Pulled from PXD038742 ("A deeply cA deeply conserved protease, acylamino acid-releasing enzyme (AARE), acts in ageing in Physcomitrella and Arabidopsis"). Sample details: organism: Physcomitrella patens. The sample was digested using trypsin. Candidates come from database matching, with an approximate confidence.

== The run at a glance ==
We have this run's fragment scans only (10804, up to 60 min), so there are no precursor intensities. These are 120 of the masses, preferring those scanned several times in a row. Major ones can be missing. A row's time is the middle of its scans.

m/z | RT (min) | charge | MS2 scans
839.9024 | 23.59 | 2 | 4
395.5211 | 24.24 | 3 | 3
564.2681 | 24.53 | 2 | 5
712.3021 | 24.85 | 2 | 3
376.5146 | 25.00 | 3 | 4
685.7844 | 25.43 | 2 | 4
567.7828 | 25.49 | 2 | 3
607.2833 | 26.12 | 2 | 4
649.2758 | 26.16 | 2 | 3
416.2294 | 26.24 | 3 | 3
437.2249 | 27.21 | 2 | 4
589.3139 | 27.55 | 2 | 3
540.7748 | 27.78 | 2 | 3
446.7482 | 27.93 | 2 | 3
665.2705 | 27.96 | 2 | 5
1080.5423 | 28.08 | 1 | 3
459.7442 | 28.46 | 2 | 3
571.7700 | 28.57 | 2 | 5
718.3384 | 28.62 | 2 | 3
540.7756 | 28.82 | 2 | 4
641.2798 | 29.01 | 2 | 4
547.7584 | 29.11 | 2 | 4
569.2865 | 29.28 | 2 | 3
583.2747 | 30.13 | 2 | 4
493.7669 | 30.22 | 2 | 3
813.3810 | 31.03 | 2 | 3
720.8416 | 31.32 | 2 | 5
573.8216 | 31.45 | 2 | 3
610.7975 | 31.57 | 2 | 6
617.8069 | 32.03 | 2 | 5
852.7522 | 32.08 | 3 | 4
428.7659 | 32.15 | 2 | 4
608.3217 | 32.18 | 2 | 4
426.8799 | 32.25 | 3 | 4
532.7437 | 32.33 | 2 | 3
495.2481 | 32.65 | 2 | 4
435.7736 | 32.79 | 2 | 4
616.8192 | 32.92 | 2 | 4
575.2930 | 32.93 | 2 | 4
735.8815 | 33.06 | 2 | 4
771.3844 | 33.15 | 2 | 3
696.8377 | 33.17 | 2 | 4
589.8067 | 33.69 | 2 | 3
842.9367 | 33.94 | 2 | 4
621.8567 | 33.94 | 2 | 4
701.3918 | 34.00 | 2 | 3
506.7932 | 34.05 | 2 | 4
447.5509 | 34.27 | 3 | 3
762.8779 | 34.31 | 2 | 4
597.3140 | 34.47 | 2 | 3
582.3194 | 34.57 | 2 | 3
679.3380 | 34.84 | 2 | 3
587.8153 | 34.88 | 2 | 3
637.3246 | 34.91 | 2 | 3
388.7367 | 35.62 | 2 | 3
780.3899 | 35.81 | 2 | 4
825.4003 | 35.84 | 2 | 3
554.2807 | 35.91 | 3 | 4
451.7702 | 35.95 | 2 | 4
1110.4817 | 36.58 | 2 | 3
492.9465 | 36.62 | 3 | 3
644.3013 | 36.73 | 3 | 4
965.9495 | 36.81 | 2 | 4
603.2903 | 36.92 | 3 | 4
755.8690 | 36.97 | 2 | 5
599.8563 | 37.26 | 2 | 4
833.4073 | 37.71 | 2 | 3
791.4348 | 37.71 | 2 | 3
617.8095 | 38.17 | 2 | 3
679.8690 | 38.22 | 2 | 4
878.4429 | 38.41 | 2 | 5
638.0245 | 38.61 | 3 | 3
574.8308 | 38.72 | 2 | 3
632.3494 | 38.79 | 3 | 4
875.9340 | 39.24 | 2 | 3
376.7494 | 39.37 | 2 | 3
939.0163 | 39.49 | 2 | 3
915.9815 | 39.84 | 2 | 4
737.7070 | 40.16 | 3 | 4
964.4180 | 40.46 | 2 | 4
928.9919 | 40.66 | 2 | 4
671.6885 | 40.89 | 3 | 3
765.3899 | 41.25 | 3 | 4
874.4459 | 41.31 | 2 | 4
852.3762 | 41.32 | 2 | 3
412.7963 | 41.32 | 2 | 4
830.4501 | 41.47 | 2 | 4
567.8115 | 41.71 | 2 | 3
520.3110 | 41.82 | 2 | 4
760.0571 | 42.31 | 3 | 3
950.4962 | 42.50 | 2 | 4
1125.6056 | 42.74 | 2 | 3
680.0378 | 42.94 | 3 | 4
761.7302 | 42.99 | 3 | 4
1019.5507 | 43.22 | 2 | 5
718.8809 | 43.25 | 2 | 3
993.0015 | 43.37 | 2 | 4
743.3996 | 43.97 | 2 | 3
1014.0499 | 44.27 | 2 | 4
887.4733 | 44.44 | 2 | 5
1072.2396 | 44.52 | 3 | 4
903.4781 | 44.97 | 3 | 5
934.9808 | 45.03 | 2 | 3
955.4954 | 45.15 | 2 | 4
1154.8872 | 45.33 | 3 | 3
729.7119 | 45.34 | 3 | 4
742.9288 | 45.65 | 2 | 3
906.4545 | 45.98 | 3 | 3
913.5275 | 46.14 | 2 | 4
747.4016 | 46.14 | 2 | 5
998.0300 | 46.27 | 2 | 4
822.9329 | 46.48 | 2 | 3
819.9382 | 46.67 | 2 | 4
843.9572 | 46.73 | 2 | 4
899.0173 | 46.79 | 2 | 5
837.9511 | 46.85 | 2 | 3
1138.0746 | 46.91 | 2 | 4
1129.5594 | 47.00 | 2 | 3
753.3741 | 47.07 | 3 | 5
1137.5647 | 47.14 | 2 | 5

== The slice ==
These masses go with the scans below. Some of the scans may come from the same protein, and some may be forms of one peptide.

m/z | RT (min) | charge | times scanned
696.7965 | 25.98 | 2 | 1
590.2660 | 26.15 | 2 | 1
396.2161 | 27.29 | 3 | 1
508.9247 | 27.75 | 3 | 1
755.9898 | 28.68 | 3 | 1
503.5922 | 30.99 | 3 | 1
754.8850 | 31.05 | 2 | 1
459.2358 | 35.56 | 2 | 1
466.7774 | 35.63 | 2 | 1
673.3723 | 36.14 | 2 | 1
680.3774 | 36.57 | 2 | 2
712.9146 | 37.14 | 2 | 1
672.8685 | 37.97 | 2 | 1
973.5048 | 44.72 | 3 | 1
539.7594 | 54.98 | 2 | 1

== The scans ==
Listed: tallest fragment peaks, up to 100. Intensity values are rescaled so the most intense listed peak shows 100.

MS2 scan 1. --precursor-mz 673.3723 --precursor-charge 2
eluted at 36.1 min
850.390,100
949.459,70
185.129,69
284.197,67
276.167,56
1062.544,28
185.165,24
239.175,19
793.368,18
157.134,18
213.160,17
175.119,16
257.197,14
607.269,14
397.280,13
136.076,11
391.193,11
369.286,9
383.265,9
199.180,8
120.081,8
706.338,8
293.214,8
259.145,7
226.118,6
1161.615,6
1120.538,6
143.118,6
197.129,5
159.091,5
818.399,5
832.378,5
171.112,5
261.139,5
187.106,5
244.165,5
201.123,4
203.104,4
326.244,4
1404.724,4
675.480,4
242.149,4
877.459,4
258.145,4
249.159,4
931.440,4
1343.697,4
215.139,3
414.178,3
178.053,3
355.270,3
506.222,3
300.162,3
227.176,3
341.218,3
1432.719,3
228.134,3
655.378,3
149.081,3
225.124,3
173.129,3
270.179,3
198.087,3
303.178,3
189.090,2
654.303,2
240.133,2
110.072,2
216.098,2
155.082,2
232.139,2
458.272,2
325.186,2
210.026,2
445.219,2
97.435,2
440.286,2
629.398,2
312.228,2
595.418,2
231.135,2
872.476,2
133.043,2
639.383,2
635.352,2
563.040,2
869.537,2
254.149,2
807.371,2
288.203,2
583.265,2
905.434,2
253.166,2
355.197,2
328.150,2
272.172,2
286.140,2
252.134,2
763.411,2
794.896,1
Peptide candidates:
1. IAVIVGSVTDDTR	99%
From: Large ribosomal subunit protein uL15/eL18 domain-containing protein (LOC112286733, A9S3J2, Physcomitrium patens)
Assignments:
mz,ion
143.12,internal AV-CO
157.13,a2
171.11,internal AV
173.13,internal VT-CO
175.12,y1
185.13,b2
185.17,internal VI-CO
187.11,internal SV
201.12,internal VT
213.16,internal VI
270.18,internal IVG
276.17,y2
284.20,b3
312.23,internal VIV
369.29,a4
383.27,internal AVIV
391.19,y3
397.28,b4
506.22,y4
607.27,y5
706.34,y6
793.37,y7
832.38,y8-H2O
850.39,y8
949.46,y9
1062.54,y10
1161.62,y11

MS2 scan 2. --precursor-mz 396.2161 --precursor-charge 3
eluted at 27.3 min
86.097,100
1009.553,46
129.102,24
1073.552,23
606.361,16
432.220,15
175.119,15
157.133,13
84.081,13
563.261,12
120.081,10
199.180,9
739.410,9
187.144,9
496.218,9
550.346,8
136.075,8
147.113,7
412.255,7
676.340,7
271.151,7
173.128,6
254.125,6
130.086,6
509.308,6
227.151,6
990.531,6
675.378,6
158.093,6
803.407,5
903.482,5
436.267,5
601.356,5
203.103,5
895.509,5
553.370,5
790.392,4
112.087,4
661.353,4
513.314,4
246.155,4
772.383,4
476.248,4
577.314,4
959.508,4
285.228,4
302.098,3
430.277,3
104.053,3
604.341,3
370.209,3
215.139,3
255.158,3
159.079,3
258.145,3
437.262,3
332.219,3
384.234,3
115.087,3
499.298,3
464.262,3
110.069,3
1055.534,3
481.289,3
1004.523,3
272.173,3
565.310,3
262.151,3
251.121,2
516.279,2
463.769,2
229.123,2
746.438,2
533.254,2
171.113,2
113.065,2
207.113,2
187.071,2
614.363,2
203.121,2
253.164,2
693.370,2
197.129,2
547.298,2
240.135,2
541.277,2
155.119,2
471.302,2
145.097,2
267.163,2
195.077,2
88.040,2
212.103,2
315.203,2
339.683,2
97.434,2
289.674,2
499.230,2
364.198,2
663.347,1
Peptide candidates:
1. INRPPISM(+15.99)SR	99%
From: Large ribosomal subunit protein uL15/eL18 domain-containing protein (LOC112286733, A9S3J2, Physcomitrium patens)
Assignments:
mz,ion
86.10,imm(L/I)
104.05,imm(M)
112.09,imm(R-NH3)
158.09,y1-NH3
175.12,y1
262.15,y2
289.67,b5^2
384.23,b3
432.22,y4-CH4SO
464.26,b4-NH3
481.29,b4
496.22,y4
739.41,y7-CH4SO
803.41,y7
895.51,y8-CH4SO
959.51,y8
1009.55,y9-CH4SO
1055.53,y9-H2O
1073.55,y9

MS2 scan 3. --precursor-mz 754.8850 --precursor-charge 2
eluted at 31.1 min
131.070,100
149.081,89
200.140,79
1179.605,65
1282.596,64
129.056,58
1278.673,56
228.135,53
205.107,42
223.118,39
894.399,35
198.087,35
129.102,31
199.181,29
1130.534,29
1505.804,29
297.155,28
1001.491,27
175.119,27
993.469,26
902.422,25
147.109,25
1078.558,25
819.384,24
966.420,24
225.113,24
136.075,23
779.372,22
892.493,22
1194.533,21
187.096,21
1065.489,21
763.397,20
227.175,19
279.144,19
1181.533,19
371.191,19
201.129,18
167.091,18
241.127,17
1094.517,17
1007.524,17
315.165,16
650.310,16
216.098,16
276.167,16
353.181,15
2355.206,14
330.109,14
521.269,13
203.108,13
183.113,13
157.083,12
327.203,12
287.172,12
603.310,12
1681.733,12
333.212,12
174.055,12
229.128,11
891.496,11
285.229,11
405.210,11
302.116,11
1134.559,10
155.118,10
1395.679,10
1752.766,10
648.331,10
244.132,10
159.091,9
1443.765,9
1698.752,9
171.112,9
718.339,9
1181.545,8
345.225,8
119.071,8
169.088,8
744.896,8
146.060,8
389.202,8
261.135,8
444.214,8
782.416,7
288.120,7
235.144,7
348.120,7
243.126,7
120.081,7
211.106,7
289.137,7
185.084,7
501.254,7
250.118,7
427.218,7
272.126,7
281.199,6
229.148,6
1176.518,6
Peptide candidates:
1. ILTSTVDMKDETR	99%
From: DNA/RNA-binding protein Alba-like domain-containing protein (LOC112290063, A9SRM2, Physcomitrium patens)
Assignments:
mz,ion
175.12,y1
199.18,a2
227.18,b2
276.17,y2
405.21,y3
648.33,y5
779.37,y6
894.40,y7
993.47,y8
1094.52,y9
1181.55,y10
1282.60,y11
1395.68,y12

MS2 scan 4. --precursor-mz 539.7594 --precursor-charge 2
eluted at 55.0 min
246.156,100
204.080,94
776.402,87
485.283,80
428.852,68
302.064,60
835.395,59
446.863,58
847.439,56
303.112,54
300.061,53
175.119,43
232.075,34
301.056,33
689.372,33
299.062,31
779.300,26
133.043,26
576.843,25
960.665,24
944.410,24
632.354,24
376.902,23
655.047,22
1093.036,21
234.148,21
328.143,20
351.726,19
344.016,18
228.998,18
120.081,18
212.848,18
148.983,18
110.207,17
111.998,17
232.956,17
Peptide candidates: unidentified

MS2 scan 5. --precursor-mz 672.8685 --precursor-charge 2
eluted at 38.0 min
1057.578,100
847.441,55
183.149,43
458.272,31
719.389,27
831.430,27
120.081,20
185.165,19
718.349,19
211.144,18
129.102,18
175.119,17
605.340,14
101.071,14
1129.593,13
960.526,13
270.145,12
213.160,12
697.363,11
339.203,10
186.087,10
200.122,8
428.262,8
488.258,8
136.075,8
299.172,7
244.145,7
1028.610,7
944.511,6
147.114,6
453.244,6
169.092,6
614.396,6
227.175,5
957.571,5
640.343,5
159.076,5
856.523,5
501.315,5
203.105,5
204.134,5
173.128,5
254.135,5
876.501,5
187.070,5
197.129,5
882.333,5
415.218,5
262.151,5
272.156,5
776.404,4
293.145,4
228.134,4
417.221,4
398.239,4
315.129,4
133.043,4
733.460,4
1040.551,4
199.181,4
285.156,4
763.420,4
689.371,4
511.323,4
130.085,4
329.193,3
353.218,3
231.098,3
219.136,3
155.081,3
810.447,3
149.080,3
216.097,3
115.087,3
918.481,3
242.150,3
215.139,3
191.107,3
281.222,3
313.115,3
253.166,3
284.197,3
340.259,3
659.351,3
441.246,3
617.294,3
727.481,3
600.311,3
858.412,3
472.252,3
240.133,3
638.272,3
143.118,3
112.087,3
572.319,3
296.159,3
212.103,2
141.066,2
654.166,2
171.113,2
Peptide candidates:
1. SSIPIQNFPVSR	99%
From: Aspartyl aminopeptidase (LOC112272625, A0A2K1IZ24, Physcomitrium patens)
Assignments:
mz,ion
101.07,imm(Q)
112.09,imm(R-NH3)
120.08,imm(F)
175.12,y1
262.15,y2
270.15,b3-H2O
339.20,internal PIQ
415.22,y7-H2O^2
441.25,y4-NH3
453.24,internal PIQN
458.27,y4
472.25,y8-NH3^2
600.31,internal PIQNF
605.34,y5
697.36,internal PIQNFP
719.39,y6
847.44,y7
960.53,y8
1040.55,y9-NH3
1057.58,y9
Probable second peptide in the scan: LVANLITEAGANR (2+), giving b2 213.16, b3 284.20, b4 398.24, y4 417.22, y5 488.26, b5 511.32, y7 718.35, y8 831.43, y9 944.51, y11 1129.59

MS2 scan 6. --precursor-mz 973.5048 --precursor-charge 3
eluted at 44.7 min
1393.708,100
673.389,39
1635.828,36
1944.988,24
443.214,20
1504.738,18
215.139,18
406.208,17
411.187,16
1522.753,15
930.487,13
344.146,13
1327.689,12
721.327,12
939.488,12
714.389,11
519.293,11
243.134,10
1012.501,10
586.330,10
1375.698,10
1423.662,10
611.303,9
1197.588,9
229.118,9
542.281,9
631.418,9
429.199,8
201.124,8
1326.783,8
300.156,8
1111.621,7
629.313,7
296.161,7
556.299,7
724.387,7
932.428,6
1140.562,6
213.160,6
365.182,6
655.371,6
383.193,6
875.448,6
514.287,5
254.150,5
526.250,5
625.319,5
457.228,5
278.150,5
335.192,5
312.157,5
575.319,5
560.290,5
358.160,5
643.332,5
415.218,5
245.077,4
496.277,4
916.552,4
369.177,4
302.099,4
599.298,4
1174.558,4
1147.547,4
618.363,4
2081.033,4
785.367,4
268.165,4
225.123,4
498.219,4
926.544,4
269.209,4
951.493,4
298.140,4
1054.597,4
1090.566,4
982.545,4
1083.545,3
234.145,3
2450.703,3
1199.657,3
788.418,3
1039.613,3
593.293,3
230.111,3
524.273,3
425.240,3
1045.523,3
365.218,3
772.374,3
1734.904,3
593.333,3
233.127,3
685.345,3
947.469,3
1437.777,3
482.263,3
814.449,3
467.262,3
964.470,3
Peptide candidates:
1. ELADLSIVDEVVLEPVGGAHSDPIQTSK	99%
From: acetyl-CoA carboxytransferase (LOC112274477, A0A2K1IQQ1, Physcomitrium patens)
Assignments:
mz,ion
201.12,internal LS
213.16,internal IV
215.14,a2
225.12,b2-H2O
229.12,internal DL
230.11,internal QT
234.15,y2
243.13,b2
245.08,internal DE
254.15,internal PVG
296.16,b3-H2O
300.16,internal LAD
335.19,y3
344.15,internal VDE
383.19,internal EPVG
411.19,b4-H2O
415.22,internal SIVD
429.20,b4
443.21,internal VDEV
457.23,internal IVDE
514.29,a5
524.27,b5-H2O
542.28,b5
599.30,y12^2
611.30,b6-H2O
629.31,b6
655.37,y6-H2O
673.39,y6
724.39,b7-H2O
788.42,y7
875.45,y8
930.49,y27^3
1012.50,y9
1083.55,y10
1140.56,y11
1197.59,y12
1375.70,y14-H2O
1393.71,y14
1504.74,y15-H2O
1522.75,y15
1635.83,y16
1734.90,y17
1944.99,y19-H2O

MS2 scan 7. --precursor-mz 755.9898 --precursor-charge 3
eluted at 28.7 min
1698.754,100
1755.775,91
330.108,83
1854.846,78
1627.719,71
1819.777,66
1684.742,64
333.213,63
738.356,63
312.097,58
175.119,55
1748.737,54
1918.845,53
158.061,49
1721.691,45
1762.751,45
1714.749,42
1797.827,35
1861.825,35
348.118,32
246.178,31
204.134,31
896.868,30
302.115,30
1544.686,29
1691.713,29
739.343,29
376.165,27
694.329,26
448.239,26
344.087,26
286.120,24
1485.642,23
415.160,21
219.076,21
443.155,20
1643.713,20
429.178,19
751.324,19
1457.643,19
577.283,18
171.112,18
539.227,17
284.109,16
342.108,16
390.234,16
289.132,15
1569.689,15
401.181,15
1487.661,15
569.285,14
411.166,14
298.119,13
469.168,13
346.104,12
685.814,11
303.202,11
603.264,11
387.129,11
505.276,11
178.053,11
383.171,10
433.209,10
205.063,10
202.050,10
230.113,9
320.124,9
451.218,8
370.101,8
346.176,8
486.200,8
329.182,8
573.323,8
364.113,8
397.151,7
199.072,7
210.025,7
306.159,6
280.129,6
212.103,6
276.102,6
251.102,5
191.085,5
Peptide candidates: no reliable match

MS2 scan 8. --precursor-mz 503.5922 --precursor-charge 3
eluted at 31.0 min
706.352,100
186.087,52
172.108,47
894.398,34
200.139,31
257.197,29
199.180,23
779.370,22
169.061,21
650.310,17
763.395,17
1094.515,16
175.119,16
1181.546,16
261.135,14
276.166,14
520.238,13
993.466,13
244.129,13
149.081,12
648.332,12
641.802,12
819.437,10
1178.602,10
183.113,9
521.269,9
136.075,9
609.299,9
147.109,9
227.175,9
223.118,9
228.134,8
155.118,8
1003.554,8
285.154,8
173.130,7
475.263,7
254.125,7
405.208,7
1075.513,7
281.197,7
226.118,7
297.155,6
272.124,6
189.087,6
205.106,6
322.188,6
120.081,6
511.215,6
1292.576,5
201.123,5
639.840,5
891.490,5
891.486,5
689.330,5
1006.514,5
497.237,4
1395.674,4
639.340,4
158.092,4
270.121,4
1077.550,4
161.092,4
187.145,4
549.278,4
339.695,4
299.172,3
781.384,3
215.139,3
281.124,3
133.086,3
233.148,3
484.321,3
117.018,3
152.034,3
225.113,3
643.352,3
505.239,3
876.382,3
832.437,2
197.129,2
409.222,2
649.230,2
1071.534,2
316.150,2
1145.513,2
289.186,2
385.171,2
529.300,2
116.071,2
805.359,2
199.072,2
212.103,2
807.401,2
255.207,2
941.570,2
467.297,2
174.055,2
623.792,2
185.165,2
The same neutral mass as scan 3, at another charge and at about the same time. Recurring here: scan 3's y3, y5, y6, y7, y8, y9, y10 and y12.
Peptide candidates:
1. ILTSTVDMKDETR	99%
From: DNA/RNA-binding protein Alba-like domain-containing protein (LOC112290063, A9SRM2, Physcomitrium patens)
Assignments:
mz,ion
158.09,y1-NH3
175.12,y1
199.18,a2
227.18,b2
276.17,y2
316.15,internal TVD
405.21,y3
497.24,y8^2
520.24,y4
641.80,y11^2
648.33,y5
779.37,y6
876.38,y7-H2O
894.40,y7
993.47,y8
1094.52,y9
1181.55,y10
1395.67,y12
Probable second peptide in the scan: NIVTADKLESTASR (3+), giving b2 228.13, y5 521.27, y6 650.31, y7 763.40, y8 891.49, y9 1006.51, y10 1077.55, y11 1178.60

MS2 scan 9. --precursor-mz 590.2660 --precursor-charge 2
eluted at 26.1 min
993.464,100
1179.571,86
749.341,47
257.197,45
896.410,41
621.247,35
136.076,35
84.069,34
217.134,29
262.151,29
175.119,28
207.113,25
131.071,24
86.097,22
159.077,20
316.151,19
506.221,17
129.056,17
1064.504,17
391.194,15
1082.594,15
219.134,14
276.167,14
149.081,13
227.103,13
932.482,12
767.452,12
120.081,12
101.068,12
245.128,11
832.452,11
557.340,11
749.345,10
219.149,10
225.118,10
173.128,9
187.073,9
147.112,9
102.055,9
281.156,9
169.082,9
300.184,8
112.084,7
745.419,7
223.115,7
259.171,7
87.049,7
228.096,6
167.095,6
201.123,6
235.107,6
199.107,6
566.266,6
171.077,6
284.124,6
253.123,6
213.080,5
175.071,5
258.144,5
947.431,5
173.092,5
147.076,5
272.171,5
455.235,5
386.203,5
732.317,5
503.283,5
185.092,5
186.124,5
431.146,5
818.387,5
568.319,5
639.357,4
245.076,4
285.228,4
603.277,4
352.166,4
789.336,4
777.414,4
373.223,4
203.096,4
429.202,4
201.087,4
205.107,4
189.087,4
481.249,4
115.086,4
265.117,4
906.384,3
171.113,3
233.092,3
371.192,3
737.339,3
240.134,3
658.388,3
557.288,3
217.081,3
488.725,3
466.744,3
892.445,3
Peptide candidates:
1. DAPFKDDESR	99%
From: acetyl-CoA carboxytransferase (LOC112274477, A0A2K1IQQ1, Physcomitrium patens)
Assignments:
mz,ion
102.06,imm(E)
120.08,imm(F)
159.08,a2
175.12,y1
187.07,b2
262.15,y2
284.12,b3
373.22,internal PFK
391.19,y3
488.73,y8-NH3^2
506.22,y4
603.28,internal PFKDD
621.25,y5
732.32,y6-NH3
749.34,y6
789.34,b7
896.41,y7
993.46,y8
1064.50,y9

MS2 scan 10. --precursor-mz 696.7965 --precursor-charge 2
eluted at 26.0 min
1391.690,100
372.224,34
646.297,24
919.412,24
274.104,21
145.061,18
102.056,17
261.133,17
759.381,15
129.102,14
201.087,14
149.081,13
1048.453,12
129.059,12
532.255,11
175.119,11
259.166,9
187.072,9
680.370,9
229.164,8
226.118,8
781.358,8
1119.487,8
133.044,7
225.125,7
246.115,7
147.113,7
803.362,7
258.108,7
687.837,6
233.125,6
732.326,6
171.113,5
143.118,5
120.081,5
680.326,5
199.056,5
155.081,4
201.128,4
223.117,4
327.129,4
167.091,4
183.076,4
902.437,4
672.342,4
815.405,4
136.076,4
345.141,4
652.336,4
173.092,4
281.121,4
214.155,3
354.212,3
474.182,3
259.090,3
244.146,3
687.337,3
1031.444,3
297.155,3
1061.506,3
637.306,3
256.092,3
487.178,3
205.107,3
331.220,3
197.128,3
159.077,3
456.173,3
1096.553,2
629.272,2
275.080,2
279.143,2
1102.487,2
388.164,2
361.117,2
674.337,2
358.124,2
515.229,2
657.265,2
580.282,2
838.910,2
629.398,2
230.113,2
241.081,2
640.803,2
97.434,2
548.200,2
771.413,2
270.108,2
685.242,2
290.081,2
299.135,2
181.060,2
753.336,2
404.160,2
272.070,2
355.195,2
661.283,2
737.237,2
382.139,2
Peptide candidates:
1. SGEAEC(+57.02)INC(+57.02)PQK	99%
From: Aspartyl aminopeptidase (LOC112272625, A0A2K1IZ24, Physcomitrium patens)
Assignments:
mz,ion
102.06,imm(E)
129.10,y1-H2O
133.04,imm(C(cam))
145.06,b2
147.11,y1
256.09,b3-H2O
258.11,internal GEA
274.10,b3
327.13,b4-H2O
345.14,b4
354.21,y3-H2O
355.20,y3-NH3
361.12,internal AEC(+57.02)
372.22,y3
388.16,internal C(+57.02)IN
456.17,b5-H2O
474.18,b5
515.23,y4-NH3
532.26,y4
629.27,y5-NH3
646.30,y5
759.38,y6
919.41,y7
1048.45,y8
1119.49,y9

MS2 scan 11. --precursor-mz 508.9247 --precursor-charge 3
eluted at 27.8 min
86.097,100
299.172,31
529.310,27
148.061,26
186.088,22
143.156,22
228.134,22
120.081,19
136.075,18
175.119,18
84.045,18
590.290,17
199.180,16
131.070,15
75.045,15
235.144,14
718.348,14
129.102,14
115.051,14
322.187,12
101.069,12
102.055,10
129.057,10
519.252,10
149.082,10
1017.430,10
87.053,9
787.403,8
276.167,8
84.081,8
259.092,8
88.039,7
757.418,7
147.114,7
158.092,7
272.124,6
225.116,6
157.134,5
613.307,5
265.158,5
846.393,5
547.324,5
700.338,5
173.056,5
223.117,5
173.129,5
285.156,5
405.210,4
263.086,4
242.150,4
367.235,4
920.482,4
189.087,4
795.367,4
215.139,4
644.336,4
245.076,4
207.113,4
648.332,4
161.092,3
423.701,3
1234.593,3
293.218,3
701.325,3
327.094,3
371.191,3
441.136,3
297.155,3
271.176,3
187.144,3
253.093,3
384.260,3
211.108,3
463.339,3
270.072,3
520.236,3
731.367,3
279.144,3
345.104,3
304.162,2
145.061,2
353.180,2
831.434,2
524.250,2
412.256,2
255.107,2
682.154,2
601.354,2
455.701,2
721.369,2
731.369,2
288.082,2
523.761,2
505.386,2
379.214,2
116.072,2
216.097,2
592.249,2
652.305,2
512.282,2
Against scan 3, the neutral mass is about 16.00 Da heavier. Shared peaks include scan 3's y1, y2, y3 and y5. Moved by the same mass: that scan's y6 to 795.37.
Peptide candidates:
1. ILTSTVDM(+15.99)KDETR	99%
From: DNA/RNA-binding protein Alba-like domain-containing protein (LOC112290063, A9SRM2, Physcomitrium patens)
Assignments:
mz,ion
84.05,imm(E-H2O)
84.08,imm(K-NH3)
86.10,imm(L/I)
88.04,imm(D)
102.06,imm(E)
158.09,y1-NH3
175.12,y1
199.18,a2
276.17,y2
405.21,y3
423.70,y7-CH4SO^2
455.70,y7^2
520.24,y4
648.33,y5
731.37,y6-CH4SO
795.37,y6
846.39,y7-CH4SO
1234.59,y11-CH4SO

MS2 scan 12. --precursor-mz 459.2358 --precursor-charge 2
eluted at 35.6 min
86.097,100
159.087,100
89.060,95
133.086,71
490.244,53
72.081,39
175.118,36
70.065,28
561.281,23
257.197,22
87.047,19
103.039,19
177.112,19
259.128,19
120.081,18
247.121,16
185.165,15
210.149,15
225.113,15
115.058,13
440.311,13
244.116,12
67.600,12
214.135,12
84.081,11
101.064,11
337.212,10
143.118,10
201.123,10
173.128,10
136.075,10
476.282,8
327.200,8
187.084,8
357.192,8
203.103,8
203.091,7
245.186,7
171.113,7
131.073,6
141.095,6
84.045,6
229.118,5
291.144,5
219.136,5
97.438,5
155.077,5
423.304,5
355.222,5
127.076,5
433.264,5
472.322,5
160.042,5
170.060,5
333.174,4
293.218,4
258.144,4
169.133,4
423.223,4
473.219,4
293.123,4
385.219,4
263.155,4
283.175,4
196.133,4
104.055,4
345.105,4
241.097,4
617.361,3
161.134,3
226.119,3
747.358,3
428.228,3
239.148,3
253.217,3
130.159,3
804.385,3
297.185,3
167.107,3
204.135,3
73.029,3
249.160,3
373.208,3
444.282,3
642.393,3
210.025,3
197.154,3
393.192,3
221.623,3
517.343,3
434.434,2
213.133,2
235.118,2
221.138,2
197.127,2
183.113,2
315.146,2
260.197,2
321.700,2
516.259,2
Peptide candidates:
1. LGWAPSMR	99%
From: NAD-dependent epimerase/dehydratase domain-containing protein (LOC112294838, A9SNN0, Physcomitrium patens)
Assignments:
mz,ion
70.07,imm(P)
86.10,imm(L/I)
104.06,imm(M)
143.12,a2
171.11,b2
175.12,y1
315.15,internal GWA
357.19,b3
393.19,y3
428.23,b4
473.22,y4-NH3
490.24,y4
561.28,y5
747.36,y6
804.39,y7

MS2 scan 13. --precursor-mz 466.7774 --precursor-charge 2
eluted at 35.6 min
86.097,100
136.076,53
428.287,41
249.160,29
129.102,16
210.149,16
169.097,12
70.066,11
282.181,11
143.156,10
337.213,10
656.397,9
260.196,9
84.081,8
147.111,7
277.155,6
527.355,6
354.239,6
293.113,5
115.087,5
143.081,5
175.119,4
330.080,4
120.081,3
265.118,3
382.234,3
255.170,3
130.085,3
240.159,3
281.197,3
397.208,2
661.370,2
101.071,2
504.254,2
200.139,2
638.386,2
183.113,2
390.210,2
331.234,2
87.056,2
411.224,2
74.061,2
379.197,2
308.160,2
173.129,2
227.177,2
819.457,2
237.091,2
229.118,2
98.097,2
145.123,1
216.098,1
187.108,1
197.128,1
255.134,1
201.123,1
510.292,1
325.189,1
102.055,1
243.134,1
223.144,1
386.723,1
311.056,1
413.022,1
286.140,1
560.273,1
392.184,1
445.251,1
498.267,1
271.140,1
Peptide candidates:
1. IYEVPALK	99%
From: Large ribosomal subunit protein uL15/eL18 domain-containing protein (LOC112286733, A9S3J2, Physcomitrium patens)
Assignments:
mz,ion
70.07,imm(P)
84.08,imm(K-NH3)
86.10,imm(L/I)
102.06,imm(E)
129.10,y1-H2O
130.09,y1-NH3
136.08,imm(Y)
147.11,y1
169.10,internal PA
197.13,internal VP
201.12,internal EV-CO
229.12,internal EV
249.16,a2
260.20,y2
265.12,internal YE-CO
277.16,b2
282.18,internal PAL
293.11,internal YE
331.23,y3
392.18,internal YEV
397.21,internal EVPA
428.29,y4
527.36,y5
638.39,y6-H2O
656.40,y6
819.46,y7

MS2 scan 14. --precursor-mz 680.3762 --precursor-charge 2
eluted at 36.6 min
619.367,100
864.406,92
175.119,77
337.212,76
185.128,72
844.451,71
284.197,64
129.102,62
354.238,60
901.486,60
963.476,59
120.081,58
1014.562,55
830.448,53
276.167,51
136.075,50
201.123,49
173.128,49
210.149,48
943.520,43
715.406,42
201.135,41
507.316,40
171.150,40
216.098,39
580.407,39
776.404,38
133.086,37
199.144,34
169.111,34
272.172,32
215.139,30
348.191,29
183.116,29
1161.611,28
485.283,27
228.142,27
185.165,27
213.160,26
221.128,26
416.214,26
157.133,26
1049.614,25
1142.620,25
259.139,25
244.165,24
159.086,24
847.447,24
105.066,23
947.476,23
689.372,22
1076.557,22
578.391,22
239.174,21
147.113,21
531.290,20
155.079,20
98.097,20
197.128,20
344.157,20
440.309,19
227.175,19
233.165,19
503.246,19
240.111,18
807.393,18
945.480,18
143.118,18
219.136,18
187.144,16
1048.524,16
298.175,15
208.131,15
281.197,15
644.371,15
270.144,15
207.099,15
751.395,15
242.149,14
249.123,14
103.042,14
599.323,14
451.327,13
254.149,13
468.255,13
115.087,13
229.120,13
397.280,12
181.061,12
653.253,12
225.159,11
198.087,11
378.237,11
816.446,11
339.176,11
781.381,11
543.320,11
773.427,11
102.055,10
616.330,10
Peptide candidates:
1. IAVIVGTVTDDTR	99%
From: a variant or close relative of Large ribosomal subunit protein uL15/eL18 domain-containing protein (LOC112286733, A9S3J2, Physcomitrium patens)
Assignments:
mz,ion
157.13,a2
175.12,y1
185.13,b2
259.14,y2-NH3
276.17,y2
284.20,b3
397.28,b4
864.41,y8
963.48,y9
1076.56,y10

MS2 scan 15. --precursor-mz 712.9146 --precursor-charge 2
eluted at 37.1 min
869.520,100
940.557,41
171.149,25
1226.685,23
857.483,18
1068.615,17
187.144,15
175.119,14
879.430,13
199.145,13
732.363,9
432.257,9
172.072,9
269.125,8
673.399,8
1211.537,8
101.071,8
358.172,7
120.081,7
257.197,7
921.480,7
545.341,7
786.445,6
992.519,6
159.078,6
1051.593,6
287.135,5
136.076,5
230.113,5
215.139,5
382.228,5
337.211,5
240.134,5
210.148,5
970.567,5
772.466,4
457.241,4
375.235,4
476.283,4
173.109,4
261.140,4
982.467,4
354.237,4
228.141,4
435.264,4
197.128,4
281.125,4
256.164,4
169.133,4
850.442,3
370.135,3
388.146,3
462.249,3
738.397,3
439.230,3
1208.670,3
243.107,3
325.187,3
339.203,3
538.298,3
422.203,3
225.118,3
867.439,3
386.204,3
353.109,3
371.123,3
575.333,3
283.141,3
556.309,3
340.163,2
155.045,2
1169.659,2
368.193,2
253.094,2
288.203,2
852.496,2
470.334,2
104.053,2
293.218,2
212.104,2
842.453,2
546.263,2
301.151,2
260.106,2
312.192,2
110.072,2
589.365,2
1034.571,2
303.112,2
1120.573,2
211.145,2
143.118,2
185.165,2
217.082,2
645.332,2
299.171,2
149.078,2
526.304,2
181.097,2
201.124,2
Peptide candidates:
1. VVGTQAPVQLGSLR	99%
From: NAD-dependent epimerase/dehydratase domain-containing protein (LOC112294838, A9SNN0, Physcomitrium patens)
Assignments:
mz,ion
101.07,imm(Q)
159.08,internal GT
169.13,internal PV-CO
171.15,a2
175.12,y1
197.13,internal PV
199.15,b2
201.12,internal SL
212.10,internal TQ-H2O
230.11,internal TQ
256.16,b3
269.13,internal GTQ-H2O
283.14,internal TQA-H2O
287.14,internal GTQ
288.20,y2
299.17,internal QLG
301.15,internal TQA
325.19,internal PVQ
339.20,b4-H2O
358.17,internal GTQA
375.24,y3
386.20,internal VGTQ
432.26,y4
435.26,y8^2
538.30,b6-H2O
545.34,y5
556.31,b6
673.40,y6
772.47,y7
852.50,y8-NH3
869.52,y8
940.56,y9
1051.59,y10-NH3
1068.62,y10
1169.66,y11
1208.67,y12-H2O
1226.69,y12
Probable second peptide in the scan: GNDTIANM(+15.99)ITSIR (2+), giving b2 172.07, b4 388.15, y4 476.28, y5 589.37, y7 850.44, y8 921.48, y9 1034.57

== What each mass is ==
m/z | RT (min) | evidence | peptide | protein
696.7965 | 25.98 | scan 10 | SGEAEC(+57.02)INC(+57.02)PQK | Aspartyl aminopeptidase (A0A2K1IZ24)
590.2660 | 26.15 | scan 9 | DAPFKDDESR | acetyl-CoA carboxytransferase (A0A2K1IQQ1)
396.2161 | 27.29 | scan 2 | INRPPISM(+15.99)SR | Large ribosomal subunit protein uL15/eL18 domain-containing protein (A9S3J2)
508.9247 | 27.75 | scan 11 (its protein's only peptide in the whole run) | ILTSTVDM(+15.99)KDETR | DNA/RNA-binding protein Alba-like domain-containing protein (A9SRM2) (rests on one peptide)
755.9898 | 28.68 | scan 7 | unlabelled | -
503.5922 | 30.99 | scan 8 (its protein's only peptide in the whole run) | ILTSTVDMKDETR | DNA/RNA-binding protein Alba-like domain-containing protein (A9SRM2) (rests on one peptide)
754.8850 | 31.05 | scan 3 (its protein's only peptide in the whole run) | ILTSTVDMKDETR | DNA/RNA-binding protein Alba-like domain-containing protein (A9SRM2) (rests on one peptide)
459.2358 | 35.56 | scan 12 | LGWAPSMR | NAD-dependent epimerase/dehydratase domain-containing protein (A9SNN0)
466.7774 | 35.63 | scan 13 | IYEVPALK | Large ribosomal subunit protein uL15/eL18 domain-containing protein (A9S3J2)
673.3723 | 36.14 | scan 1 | IAVIVGSVTDDTR | Large ribosomal subunit protein uL15/eL18 domain-containing protein (A9S3J2)
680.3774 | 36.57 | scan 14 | IAVIVGTVTDDTR | a variant or close relative of Large ribosomal subunit protein uL15/eL18 domain-containing protein (A9S3J2)
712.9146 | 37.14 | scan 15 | VVGTQAPVQLGSLR | NAD-dependent epimerase/dehydratase domain-containing protein (A9SNN0)
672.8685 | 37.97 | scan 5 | SSIPIQNFPVSR | Aspartyl aminopeptidase (A0A2K1IZ24)
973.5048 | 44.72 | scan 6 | ELADLSIVDEVVLEPVGGAHSDPIQTSK | acetyl-CoA carboxytransferase (A0A2K1IQQ1)
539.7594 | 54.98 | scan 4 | unlabelled | -

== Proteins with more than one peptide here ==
- Scans 1, 2, 13 and 14: 4 peptides of Large ribosomal subunit protein uL15/eL18 domain-containing protein (LOC112286733, A9S3J2, Physcomitrium patens) or of its close relatives.
- Scans 5 and 10: 2 peptides of Aspartyl aminopeptidase (LOC112272625, A0A2K1IZ24, Physcomitrium patens). These scans cover residues 135-146 and 669-680 of its 747 residues.
- Scans 6 and 9: 2 peptides of acetyl-CoA carboxytransferase (LOC112274477, A0A2K1IQQ1, Physcomitrium patens). These scans cover residues 346-373 and 426-435 of its 453 residues.
- Scans 12 and 15: 2 peptides of NAD-dependent epimerase/dehydratase domain-containing protein (LOC112294838, A9SNN0, Physcomitrium patens). These scans cover residues 317-324 and 359-372 of its 380 residues.